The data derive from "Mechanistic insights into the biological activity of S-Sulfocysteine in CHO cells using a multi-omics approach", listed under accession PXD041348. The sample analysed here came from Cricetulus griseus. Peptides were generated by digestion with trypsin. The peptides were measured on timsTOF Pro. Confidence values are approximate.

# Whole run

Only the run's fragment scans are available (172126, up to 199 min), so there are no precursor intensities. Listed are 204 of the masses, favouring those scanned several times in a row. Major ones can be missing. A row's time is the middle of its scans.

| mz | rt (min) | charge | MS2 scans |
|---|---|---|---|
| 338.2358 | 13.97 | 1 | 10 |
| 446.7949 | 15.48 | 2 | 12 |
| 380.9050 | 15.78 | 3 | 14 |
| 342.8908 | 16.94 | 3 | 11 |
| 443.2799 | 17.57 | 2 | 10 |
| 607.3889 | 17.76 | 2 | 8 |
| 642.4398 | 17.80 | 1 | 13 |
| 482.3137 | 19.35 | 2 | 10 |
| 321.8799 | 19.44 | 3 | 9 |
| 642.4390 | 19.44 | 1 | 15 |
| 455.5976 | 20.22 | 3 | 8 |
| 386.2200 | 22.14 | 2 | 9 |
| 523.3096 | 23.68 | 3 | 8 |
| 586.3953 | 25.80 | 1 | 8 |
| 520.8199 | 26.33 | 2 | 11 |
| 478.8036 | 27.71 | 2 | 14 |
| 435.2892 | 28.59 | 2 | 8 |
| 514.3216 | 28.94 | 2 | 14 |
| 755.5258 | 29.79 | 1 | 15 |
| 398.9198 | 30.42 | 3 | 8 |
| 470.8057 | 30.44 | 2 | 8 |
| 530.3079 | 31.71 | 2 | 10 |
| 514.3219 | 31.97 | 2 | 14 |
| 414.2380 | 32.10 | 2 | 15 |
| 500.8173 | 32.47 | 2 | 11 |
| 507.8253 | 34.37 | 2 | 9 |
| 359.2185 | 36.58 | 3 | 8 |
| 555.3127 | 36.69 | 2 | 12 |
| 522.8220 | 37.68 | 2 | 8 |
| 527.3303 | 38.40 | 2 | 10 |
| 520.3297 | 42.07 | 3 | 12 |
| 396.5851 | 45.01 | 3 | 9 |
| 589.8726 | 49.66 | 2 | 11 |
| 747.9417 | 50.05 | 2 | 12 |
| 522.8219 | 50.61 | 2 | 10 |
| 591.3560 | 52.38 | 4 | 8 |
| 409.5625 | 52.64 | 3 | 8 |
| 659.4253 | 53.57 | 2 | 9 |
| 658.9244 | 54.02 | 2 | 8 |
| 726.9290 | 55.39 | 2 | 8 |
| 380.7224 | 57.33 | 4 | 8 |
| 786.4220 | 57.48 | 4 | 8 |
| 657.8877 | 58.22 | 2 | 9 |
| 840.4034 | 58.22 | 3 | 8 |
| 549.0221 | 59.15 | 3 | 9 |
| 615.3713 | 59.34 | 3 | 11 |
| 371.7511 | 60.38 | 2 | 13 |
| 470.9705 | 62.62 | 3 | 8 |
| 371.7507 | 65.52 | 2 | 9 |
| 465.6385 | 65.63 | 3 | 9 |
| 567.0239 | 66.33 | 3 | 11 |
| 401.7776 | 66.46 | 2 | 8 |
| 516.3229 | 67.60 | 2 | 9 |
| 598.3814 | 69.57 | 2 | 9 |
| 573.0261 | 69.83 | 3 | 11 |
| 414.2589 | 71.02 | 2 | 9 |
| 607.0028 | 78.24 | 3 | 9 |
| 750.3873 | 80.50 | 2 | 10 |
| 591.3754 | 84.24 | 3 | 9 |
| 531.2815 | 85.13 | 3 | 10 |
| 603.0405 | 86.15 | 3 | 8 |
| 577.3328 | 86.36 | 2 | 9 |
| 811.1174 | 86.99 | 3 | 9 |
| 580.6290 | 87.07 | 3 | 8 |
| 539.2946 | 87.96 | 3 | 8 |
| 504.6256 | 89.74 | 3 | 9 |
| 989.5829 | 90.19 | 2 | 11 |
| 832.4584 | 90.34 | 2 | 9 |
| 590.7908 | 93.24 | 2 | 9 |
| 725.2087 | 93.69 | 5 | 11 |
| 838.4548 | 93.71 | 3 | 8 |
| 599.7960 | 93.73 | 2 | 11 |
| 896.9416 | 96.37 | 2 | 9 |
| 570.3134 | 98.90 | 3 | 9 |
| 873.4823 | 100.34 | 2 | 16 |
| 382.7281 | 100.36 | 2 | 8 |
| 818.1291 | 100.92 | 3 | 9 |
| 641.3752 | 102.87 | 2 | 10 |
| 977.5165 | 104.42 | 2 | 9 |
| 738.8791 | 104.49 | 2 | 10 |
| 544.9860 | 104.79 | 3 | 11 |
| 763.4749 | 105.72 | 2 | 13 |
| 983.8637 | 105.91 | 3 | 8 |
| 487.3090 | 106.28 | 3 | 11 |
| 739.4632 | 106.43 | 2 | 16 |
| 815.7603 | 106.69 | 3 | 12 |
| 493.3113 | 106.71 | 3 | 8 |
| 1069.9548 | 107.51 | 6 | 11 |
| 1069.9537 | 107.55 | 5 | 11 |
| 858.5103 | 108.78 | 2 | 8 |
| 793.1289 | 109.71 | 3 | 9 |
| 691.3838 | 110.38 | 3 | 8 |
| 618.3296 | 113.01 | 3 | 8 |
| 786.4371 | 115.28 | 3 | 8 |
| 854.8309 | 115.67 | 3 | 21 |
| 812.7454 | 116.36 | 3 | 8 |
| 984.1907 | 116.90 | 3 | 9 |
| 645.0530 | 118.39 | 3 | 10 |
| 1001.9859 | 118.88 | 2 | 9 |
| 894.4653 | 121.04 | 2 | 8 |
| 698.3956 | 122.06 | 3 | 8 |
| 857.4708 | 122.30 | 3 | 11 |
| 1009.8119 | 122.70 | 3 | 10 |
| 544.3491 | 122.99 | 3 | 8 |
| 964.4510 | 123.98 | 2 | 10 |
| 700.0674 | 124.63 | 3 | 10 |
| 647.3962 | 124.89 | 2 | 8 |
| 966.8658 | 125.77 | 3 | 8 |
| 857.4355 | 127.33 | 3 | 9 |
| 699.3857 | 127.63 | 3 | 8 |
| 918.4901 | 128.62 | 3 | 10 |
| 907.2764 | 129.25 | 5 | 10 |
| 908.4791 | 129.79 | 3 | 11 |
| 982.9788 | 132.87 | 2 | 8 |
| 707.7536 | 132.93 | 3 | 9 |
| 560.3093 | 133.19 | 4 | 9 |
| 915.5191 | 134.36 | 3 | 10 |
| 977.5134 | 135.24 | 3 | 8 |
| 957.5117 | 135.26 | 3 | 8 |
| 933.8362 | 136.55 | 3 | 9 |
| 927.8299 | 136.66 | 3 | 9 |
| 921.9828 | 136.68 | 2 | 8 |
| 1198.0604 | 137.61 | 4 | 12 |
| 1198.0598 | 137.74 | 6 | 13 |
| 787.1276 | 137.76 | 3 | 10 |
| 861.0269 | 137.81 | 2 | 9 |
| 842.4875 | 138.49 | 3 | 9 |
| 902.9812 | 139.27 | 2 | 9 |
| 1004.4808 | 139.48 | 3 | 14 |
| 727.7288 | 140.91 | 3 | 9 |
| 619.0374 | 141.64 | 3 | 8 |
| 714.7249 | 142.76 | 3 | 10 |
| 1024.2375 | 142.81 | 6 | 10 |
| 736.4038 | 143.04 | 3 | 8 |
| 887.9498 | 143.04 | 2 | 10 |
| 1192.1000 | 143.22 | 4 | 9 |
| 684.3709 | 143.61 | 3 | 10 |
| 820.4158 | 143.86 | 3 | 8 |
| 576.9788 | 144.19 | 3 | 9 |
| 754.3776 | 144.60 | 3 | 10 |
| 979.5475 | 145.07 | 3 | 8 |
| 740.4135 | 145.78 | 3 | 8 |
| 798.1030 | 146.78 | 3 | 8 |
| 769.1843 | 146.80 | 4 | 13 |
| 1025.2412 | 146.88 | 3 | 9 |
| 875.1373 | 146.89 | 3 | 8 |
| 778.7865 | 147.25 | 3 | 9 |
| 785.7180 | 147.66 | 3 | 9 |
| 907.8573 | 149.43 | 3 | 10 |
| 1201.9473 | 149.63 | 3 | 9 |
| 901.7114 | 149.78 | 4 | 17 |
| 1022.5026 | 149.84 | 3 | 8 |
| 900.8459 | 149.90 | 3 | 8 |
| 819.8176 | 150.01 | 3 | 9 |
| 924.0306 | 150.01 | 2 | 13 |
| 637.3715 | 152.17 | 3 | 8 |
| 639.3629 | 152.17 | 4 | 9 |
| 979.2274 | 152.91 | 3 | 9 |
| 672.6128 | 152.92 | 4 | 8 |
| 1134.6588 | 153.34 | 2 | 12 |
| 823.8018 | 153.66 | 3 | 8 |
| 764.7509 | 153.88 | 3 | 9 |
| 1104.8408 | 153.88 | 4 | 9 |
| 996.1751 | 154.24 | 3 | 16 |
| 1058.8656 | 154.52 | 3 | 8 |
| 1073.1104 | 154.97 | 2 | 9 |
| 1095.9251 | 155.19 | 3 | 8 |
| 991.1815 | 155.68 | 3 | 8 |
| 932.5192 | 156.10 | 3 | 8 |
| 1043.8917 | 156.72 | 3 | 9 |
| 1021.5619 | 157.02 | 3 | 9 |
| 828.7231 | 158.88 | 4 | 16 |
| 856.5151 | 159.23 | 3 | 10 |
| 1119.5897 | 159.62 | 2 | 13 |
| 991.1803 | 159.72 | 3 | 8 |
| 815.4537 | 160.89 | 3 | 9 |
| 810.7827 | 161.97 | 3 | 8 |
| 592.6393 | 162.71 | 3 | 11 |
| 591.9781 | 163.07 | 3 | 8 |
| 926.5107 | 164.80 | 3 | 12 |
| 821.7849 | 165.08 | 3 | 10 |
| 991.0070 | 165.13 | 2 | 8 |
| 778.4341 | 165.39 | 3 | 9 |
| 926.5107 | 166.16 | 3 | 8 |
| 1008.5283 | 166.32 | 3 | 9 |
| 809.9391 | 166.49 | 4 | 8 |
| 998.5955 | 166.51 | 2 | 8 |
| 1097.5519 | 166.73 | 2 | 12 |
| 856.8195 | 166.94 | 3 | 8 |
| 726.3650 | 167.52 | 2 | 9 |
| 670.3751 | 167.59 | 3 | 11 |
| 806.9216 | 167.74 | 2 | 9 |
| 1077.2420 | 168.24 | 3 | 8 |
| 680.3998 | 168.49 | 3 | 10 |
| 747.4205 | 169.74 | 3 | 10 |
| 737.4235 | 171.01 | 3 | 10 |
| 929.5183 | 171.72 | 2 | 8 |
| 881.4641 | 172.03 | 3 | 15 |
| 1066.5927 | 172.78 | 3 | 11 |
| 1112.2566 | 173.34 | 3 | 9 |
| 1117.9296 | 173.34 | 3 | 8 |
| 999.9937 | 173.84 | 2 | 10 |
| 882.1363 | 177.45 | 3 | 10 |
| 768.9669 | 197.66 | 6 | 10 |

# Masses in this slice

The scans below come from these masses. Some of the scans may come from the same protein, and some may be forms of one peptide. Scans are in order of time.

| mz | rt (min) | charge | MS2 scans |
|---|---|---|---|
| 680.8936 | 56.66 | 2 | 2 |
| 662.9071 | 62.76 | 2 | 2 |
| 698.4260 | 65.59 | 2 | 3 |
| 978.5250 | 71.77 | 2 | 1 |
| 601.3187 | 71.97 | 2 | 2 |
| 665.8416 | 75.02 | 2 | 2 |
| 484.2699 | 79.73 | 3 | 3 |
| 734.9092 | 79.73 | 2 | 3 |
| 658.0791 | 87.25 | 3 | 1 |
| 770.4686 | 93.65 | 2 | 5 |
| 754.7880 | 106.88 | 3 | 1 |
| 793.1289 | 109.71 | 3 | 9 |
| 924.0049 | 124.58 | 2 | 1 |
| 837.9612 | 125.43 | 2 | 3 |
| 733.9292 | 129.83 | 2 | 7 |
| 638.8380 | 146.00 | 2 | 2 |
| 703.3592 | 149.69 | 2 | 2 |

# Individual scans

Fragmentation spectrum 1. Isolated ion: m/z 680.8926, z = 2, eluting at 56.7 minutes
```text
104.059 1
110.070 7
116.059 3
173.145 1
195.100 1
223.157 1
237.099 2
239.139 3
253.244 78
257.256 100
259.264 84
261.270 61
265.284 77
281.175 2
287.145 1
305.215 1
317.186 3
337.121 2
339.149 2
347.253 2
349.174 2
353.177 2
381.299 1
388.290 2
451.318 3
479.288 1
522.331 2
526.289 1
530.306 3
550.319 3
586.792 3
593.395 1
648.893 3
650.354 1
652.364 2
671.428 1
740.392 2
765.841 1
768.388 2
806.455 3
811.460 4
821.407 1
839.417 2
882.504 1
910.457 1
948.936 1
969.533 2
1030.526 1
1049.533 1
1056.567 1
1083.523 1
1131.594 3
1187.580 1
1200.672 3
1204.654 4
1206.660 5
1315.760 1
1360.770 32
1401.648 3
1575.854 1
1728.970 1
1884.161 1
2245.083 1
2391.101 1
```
Annotation: 451.318 [y1], 593.395 [y3], 811.460 [y5], 882.504 [y6], 969.533 [y7], 479.288 [b2], 550.319 [b3], 768.388 [b5], 839.417 [b6], 910.457 [b7], 821.407 [b6-H2O], 522.331 [a3], 740.392 [a5], 1360.770 [p], 305.215 [whole tag]
Assignment: (+304.21)-SSAMSAAK(+304.21), 0.80
Source protein: Malate dehydrogenase (Mdh1, G3HDQ2), if the peptide is right

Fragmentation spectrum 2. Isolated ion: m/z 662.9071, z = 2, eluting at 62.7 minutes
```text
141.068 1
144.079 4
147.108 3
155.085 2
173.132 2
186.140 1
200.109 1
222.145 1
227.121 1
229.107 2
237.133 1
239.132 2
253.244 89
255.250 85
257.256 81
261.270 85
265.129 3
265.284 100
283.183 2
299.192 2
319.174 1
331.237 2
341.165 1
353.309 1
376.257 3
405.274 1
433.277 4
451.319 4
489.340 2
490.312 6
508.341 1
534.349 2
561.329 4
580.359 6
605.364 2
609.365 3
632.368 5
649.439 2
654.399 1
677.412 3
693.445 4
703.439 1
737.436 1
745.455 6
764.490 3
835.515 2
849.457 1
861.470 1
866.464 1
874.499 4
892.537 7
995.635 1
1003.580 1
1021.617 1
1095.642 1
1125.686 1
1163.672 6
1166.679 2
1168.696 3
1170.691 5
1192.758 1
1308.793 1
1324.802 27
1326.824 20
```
Annotation: 451.319 [y1], 580.359 [y2], 693.445 [y3], 764.490 [y4], 835.515 [y5], 892.537 [y6], 433.277 [b1], 561.329 [b3], 632.368 [b4], 745.455 [b5], 874.499 [b6], 405.274 [a1], 654.399 [p-NH3^2], 1324.802 [p]
Assignment: (+304.21)-QGAALEK(+304.21), 0.80
Source protein: Malate dehydrogenase (Mdh1, G3HDQ2), if the peptide is right

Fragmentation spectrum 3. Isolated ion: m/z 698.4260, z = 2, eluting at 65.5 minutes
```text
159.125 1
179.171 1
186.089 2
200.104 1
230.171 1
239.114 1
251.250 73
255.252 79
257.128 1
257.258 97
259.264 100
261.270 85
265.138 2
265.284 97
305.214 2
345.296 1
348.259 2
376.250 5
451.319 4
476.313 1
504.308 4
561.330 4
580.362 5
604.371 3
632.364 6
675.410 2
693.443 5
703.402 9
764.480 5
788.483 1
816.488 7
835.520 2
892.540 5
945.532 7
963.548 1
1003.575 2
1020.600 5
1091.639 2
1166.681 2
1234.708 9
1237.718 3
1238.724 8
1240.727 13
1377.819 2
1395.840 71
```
Annotation: 451.319 [y1], 580.362 [y2], 693.443 [y3], 764.480 [y4], 835.520 [y5], 892.540 [y6], 1020.600 [y7], 376.250 [b1], 504.308 [b2], 561.330 [b3], 632.364 [b4], 703.402 [b5], 816.488 [b6], 945.532 [b7], 1003.575 [y7-NH3], 348.259 [a1], 476.313 [a2], 604.371 [a4], 675.410 [a5], 1395.840 [p], 305.214 [whole tag]
Assignment: (+304.21)-AQGAALEK(+304.21), 0.90
Source protein: Malate dehydrogenase (Mdh1, G3HDQ2)

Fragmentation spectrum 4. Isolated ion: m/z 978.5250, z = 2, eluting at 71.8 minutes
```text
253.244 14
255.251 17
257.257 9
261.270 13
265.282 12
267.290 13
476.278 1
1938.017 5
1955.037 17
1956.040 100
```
Annotation: 476.278 [b2], 1956.040 [p]
Assignment: (+304.21)-GNPANTNC(+57.02)LTASK(+304.21), 0.60
Source protein: Malate dehydrogenase (Mdh1, G3HDQ2), if the peptide is right

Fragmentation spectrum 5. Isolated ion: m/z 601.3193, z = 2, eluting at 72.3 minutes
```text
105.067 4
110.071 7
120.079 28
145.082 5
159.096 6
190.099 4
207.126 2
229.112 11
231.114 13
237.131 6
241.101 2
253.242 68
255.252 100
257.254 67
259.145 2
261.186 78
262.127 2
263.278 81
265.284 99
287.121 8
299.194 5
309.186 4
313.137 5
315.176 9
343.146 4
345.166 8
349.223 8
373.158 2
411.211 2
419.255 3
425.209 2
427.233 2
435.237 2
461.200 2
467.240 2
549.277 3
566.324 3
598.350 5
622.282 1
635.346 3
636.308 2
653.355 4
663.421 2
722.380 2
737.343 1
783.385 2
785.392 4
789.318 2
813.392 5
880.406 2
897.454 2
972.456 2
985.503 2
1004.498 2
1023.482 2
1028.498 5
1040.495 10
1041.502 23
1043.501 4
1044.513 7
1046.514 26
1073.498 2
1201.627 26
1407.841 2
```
Annotation: 549.277 [y4], 636.308 [y5], 783.385 [y6], 419.255 [b1], 566.324 [b2], 653.355 [b3], 813.392 [b4], 259.145 [y2-NH3], 635.346 [b3-H2O], 785.392 [a4], 1201.627 [p], 120.079 [F immonium]
Assignment: (+304.21)-NFSC(+57.02)LTR, 0.40
Source protein: Malate dehydrogenase (Mdh1, G3HDQ2), if the peptide is right

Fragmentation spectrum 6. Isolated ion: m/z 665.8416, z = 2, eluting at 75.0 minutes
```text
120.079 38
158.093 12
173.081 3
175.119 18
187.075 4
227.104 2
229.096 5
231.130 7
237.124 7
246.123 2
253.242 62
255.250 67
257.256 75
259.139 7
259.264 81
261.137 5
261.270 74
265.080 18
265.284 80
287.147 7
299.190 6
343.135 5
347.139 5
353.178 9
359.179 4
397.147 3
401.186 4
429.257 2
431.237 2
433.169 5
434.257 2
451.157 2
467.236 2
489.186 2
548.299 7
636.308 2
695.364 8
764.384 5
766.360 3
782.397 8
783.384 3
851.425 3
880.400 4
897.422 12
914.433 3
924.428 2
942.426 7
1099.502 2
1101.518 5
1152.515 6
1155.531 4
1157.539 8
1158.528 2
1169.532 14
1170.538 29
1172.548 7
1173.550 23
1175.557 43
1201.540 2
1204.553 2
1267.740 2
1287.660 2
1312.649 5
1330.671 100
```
Annotation: 175.119 [y1], 636.308 [y5], 783.384 [y6], 897.422 [y7], 434.257 [b1], 548.299 [b2], 695.364 [b3], 782.397 [b4], 942.426 [b5], 158.093 [y1-NH3], 259.139 [y2-NH3], 766.360 [y6-NH3], 880.400 [y7-NH3], 764.384 [b4-H2O], 924.428 [b5-H2O], 914.433 [a5], 1330.671 [p], 120.079 [F immonium]
Assignment: (+304.21)-ENFSC(+57.02)LTR, 0.90
Source protein: Malate dehydrogenase (Mdh1, G3HDQ2)

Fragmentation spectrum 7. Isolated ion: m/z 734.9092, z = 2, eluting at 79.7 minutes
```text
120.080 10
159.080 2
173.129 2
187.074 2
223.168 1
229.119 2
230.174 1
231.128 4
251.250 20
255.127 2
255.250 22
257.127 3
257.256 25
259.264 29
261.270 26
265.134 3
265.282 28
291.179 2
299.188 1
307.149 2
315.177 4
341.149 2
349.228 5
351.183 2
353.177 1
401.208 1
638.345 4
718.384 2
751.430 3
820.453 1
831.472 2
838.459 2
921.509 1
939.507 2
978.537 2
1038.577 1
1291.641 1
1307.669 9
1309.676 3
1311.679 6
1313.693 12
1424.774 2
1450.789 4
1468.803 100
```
Annotation: 718.384 [y6], 831.472 [y7], 978.537 [y8], 638.345 [b3], 751.430 [b4], 838.459 [b5], 939.507 [b6], 1038.577 [b7], 351.183 [y6-NH3^2], 820.453 [b5-H2O], 921.509 [b6-H2O], 1468.803 [p], 120.080 [F immonium]
Assignment: (+304.21)-GEFISTVQQR, 0.90
Source protein: Malate dehydrogenase (Mdh1, G3HDQ2)

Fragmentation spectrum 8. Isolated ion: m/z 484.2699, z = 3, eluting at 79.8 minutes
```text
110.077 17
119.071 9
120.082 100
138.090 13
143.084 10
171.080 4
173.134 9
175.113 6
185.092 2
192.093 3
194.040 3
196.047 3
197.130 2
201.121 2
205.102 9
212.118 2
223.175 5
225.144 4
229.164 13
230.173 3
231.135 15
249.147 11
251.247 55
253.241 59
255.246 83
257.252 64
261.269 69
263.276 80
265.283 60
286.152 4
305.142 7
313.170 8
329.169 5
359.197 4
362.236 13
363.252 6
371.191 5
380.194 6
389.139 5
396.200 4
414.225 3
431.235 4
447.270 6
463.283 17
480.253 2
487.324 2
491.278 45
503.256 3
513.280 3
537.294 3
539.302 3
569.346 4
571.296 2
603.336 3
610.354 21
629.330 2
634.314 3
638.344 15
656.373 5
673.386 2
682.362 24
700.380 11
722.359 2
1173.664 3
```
Annotation: 431.235 [y3], 700.380 [y6], 362.236 [b1], 491.278 [b2], 638.344 [b3], 286.152 [y2-NH3], 513.280 [y4-NH3], 682.362 [y6-H2O], 463.283 [a2], 610.354 [a3], 120.082 [F immonium]
Assignment: (+304.21)-GEFIST(-18.01)VQQR, 0.55; (+304.21)-GEFIS(-18.01)TVQQR, 0.35
Source protein: Malate dehydrogenase (Mdh1, G3HDQ2)

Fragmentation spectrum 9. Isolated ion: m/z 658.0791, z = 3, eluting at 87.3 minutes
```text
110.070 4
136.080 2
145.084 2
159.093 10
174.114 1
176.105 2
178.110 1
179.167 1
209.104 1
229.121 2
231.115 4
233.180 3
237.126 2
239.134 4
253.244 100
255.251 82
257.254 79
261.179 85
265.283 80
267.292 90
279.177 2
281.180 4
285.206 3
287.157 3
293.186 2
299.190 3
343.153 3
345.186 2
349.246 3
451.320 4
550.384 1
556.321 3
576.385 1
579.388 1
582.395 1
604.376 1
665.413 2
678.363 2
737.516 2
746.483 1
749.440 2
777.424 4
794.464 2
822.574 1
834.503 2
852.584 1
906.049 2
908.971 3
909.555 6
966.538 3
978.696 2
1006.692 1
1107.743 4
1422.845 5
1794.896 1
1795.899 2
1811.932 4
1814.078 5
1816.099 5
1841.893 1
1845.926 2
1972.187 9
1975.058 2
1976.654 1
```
Annotation: 451.320 [y1], 550.384 [y2], 665.413 [y3], 794.464 [y4], 966.538 [y6], 737.516 [b1], 1006.692 [b4], 1107.743 [b5], 1422.845 [b8], 777.424 [y4-NH3], 978.696 [a4]
Assignment: (+304.21)-K(+304.21)LGVTAEDVK(+304.21), 0.90
Source protein: Malate dehydrogenase (Mdh1, G3HDQ2)

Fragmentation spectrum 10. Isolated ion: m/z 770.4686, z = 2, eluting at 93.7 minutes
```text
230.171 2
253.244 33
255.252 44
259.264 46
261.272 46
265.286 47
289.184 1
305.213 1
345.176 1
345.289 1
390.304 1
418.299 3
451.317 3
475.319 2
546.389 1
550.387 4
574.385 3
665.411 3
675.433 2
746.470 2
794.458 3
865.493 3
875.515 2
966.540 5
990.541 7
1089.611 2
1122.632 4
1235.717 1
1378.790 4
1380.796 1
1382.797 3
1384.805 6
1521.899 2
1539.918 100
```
Relative to scan 9, this peptide measures about 432.29 Da lighter. The peaks in common include scan 9's y1, y2, y3, y4 and y6. Shifted by that mass: scan 9's b4 to 574.385 (b3 here), b8 to 990.541 (b7 here).
Annotation: 451.317 [y1], 550.387 [y2], 665.411 [y3], 794.458 [y4], 865.493 [y5], 966.540 [y6], 1122.632 [y8], 418.299 [b1], 475.319 [b2], 574.385 [b3], 675.433 [b4], 746.470 [b5], 875.515 [b6], 990.541 [b7], 1089.611 [b8], 390.304 [a1], 546.389 [a3], 1539.918 [p], 305.213 [whole tag]
Assignment: (+304.21)-LGVTAEDVK(+304.21), 0.90
Source protein: Malate dehydrogenase (Mdh1, G3HDQ2)

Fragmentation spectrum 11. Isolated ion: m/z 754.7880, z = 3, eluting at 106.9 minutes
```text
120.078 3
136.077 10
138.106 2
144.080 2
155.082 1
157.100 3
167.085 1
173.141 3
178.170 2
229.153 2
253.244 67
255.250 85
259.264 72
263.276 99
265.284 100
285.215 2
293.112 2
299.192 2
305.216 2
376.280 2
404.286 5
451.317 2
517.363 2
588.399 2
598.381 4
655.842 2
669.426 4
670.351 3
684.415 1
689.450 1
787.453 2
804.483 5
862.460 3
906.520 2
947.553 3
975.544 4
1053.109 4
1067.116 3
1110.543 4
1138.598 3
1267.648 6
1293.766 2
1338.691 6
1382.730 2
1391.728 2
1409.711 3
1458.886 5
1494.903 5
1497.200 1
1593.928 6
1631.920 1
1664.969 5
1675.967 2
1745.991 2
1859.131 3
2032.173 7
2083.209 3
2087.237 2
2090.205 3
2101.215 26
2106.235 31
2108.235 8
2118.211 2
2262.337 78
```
Annotation: 451.317 [y1], 598.381 [y2], 669.426 [y3], 1458.886 [y7], 787.453 [y8^2], 1745.991 [y10], 404.286 [b1], 517.363 [b2], 588.399 [b3], 689.450 [b4], 804.483 [b5], 1593.928 [b9], 1664.969 [b10], 906.520 [b11^2], 2262.337 [p], 120.078 [F immonium], 305.216 [whole tag]
Assignment: (+304.21)-VIATDK(+304.21)EEVAFK(+304.21), 0.90
Source protein: Malate dehydrogenase (Mdh1, G3HDQ2)

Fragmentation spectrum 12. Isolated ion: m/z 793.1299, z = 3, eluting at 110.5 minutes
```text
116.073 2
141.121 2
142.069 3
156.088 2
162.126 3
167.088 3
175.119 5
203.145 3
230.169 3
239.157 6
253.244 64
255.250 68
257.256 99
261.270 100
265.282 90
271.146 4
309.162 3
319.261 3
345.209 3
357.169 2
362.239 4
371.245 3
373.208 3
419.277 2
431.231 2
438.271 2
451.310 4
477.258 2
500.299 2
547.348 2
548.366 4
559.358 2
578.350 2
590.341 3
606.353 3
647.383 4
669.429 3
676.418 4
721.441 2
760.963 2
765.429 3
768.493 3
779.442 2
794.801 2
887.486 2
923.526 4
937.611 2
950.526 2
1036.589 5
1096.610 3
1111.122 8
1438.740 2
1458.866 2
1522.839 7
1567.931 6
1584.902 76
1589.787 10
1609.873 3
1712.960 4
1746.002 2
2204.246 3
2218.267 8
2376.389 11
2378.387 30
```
Against scan 11, this peptide measures about 115.03 Da heavier. Recurring here: scan 11's y3, y7 and y10.
Annotation: 669.429 [y3], 768.493 [y4], 1458.866 [y7], 1746.002 [y10], 676.418 [b7^2], 1609.873 [b9], 721.441 [y7-NH3^2]
Assignment: (+304.21)-DVIATDK(+304.21)EEVAFK(+304.21), 0.90
Source protein: Malate dehydrogenase (Mdh1, G3HDQ2)

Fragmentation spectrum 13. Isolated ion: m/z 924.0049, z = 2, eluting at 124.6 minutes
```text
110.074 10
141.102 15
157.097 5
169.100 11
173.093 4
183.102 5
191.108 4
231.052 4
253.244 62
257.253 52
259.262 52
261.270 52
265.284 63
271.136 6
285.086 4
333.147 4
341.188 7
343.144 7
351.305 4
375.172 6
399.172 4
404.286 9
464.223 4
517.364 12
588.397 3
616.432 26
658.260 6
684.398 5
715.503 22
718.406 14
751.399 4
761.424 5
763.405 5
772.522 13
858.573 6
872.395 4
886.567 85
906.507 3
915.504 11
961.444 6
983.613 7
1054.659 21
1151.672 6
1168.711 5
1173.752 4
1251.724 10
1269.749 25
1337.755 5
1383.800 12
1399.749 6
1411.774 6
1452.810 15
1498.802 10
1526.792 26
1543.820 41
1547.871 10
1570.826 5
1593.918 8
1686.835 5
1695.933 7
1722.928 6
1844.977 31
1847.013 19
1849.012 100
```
Annotation: 464.223 [y4], 961.444 [y9], 404.286 [b1], 517.364 [b2], 616.432 [b3], 715.503 [b4], 772.522 [b5], 886.567 [b6], 983.613 [b7], 1054.659 [b8], 1168.711 [b9], 1269.749 [b10], 1383.800 [b11], 1543.820 [b12], 173.093 [y2-H2O], 1151.672 [b9-NH3], 1251.724 [b10-H2O], 1526.792 [b12-NH3], 858.573 [a6], 915.504 [p-NH3^2], 1847.013 [p], 375.172 [C(+57.02)LT internal], 658.260 [PANTNC(+57.02) internal]
Assignment: (+304.21)-VIVVGNPANTNC(+57.02)LTA, 0.99
Source protein: Malate dehydrogenase (Mdh1, G3HDQ2)

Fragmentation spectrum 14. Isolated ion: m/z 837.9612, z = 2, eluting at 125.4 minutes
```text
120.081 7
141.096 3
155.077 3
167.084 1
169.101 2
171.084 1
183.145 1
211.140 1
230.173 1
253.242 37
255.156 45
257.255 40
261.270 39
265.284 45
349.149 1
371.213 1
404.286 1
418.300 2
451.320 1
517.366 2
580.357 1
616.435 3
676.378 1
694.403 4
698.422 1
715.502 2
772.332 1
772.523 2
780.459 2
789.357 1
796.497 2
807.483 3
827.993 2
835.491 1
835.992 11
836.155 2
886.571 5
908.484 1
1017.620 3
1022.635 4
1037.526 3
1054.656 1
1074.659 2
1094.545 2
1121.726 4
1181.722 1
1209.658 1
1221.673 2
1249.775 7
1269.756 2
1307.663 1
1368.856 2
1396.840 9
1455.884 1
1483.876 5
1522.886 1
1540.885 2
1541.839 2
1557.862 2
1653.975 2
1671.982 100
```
Against scan 13, the neutral mass is about 172.09 Da lighter. Shared peaks include scan 13's b1, b2, b3, b4, b5, b6, b8 and b10. Shifted by that mass: that scan's y9 to 789.357 (y7 here).
Annotation: 789.357 [y7], 404.286 [b1], 517.366 [b2], 616.435 [b3], 715.502 [b4], 772.523 [b5], 886.571 [b6], 1054.656 [b8], 1269.756 [b10], 772.332 [y7-NH3]
Assignment: (+304.21)-VIVVGNPANTNC(+57.02)L, 0.90
Source protein: Malate dehydrogenase (Mdh1, G3HDQ2)

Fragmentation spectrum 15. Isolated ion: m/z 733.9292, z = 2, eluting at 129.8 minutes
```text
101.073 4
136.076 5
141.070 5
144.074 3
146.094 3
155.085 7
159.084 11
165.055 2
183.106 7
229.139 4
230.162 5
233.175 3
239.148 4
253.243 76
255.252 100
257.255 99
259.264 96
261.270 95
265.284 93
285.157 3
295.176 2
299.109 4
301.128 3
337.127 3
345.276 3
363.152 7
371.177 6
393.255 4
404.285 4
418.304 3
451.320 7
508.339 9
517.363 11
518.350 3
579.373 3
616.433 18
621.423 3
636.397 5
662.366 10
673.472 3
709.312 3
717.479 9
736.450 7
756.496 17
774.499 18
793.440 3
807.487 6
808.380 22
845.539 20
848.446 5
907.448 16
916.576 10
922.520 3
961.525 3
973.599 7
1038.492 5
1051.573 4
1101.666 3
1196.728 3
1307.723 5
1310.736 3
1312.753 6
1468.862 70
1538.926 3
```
Annotation: 404.285 [b1], 517.363 [b2], 616.433 [b3], 717.479 [b4], 774.499 [b5], 845.539 [b6], 916.576 [b7], 973.599 [b8], 1101.666 [b9], 756.496 [b5-H2O], 1196.728 [b10-H2O], 136.076 [Y immonium]
Assignment: (+304.21)-VLVTGAAGQIAY, 0.90
Source protein: Malate dehydrogenase (Mdh1, G3HDQ2)

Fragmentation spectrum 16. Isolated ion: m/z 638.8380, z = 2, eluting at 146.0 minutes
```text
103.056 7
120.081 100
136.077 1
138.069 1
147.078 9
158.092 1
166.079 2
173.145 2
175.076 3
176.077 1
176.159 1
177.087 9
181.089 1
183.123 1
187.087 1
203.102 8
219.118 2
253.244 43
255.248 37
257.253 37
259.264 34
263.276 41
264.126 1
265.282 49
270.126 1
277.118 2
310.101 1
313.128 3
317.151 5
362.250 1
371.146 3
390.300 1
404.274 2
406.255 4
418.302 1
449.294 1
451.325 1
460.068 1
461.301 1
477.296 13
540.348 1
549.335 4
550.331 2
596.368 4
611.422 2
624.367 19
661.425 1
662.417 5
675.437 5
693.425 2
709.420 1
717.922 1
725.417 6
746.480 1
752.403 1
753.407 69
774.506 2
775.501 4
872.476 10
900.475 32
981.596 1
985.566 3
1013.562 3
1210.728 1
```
Annotation: 177.087 [y2], 406.255 [b1], 477.296 [b2], 624.367 [b3], 753.407 [b4], 900.475 [b5], 1013.562 [b6], 596.368 [a3], 725.417 [a4], 872.476 [a5], 985.566 [a6], 277.118 [FE internal], 120.081 [F immonium]
Assignment: (+304.21)-TAFEFLSSA, 0.99
Source protein: Malate dehydrogenase (Mdh1, G3HDQ2)

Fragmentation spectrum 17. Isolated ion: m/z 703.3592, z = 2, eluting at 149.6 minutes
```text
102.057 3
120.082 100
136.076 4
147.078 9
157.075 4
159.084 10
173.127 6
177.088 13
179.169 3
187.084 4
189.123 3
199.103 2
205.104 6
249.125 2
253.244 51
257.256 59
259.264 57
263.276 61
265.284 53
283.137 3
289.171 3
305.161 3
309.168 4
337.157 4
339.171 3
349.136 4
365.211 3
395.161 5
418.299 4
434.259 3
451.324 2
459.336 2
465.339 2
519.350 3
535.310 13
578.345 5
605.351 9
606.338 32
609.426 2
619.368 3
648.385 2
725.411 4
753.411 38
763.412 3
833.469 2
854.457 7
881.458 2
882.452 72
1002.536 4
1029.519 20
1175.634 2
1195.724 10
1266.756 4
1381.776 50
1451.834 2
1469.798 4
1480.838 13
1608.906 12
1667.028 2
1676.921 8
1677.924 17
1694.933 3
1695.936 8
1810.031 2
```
Relative to scan 16, the neutral mass is about 129.04 Da heavier. Shared peaks include that scan's y2. Shifted by that mass: that scan's b1 to 535.310 (b2 here), b2 to 606.338 (b3 here), b3 to 753.411 (b4 here), b4 to 882.452 (b5 here), b5 to 1029.519 (b6 here).
Annotation: 177.088 [y2], 434.259 [b1], 535.310 [b2], 606.338 [b3], 753.411 [b4], 882.452 [b5], 1029.519 [b6], 578.345 [a3], 725.411 [a4], 854.457 [a5], 120.082 [F immonium]
Assignment: (+304.21)-ETAFEFLSSA, 0.99
Source protein: Malate dehydrogenase (Mdh1, G3HDQ2)

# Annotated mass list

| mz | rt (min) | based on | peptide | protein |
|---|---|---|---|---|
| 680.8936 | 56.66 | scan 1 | (+304.21)-SSAMSAAK(+304.21) (uncertain) | Mdh1, if the peptide is right |
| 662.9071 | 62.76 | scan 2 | (+304.21)-QGAALEK(+304.21) (uncertain) | Mdh1, if the peptide is right |
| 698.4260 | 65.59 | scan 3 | (+304.21)-AQGAALEK(+304.21) | Mdh1 |
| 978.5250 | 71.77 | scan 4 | (+304.21)-GNPANTNC(+57.02)LTASK(+304.21) (uncertain) | Mdh1, if the peptide is right |
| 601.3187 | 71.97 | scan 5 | (+304.21)-NFSC(+57.02)LTR (only a guess) | Mdh1, if the peptide is right |
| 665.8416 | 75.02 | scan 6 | (+304.21)-ENFSC(+57.02)LTR | Mdh1 |
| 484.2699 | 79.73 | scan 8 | (+304.21)-GEFIST(-18.01)VQQR (site uncertain) | Mdh1 |
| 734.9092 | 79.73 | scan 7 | (+304.21)-GEFISTVQQR | Mdh1 |
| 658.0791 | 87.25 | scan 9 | (+304.21)-K(+304.21)LGVTAEDVK(+304.21) | Mdh1 |
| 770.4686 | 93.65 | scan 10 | (+304.21)-LGVTAEDVK(+304.21) | Mdh1 |
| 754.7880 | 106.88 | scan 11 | (+304.21)-VIATDK(+304.21)EEVAFK(+304.21) | Mdh1 |
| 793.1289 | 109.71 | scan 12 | (+304.21)-DVIATDK(+304.21)EEVAFK(+304.21) | Mdh1 |
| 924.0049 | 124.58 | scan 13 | (+304.21)-VIVVGNPANTNC(+57.02)LTA | Mdh1 |
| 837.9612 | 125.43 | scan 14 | (+304.21)-VIVVGNPANTNC(+57.02)L | Mdh1 |
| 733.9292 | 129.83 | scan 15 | (+304.21)-VLVTGAAGQIAY | Mdh1 |
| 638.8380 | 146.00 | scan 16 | (+304.21)-TAFEFLSSA | Mdh1 |
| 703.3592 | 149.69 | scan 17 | (+304.21)-ETAFEFLSSA | Mdh1 |

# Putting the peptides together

- Scans 3, 6, 7, 8, 9, 10, 11, 12, 13, 14, 15, 16 and 17: 12 peptides of Malate dehydrogenase (Mdh1, G3HDQ2). These scans cover residues 7-18, 67-79, 111-118, 126-140, 150-157, 170-179, 221-230 and 325-334 of its 334 residues. Scans 1, 2, 4 and 5 may belong here too.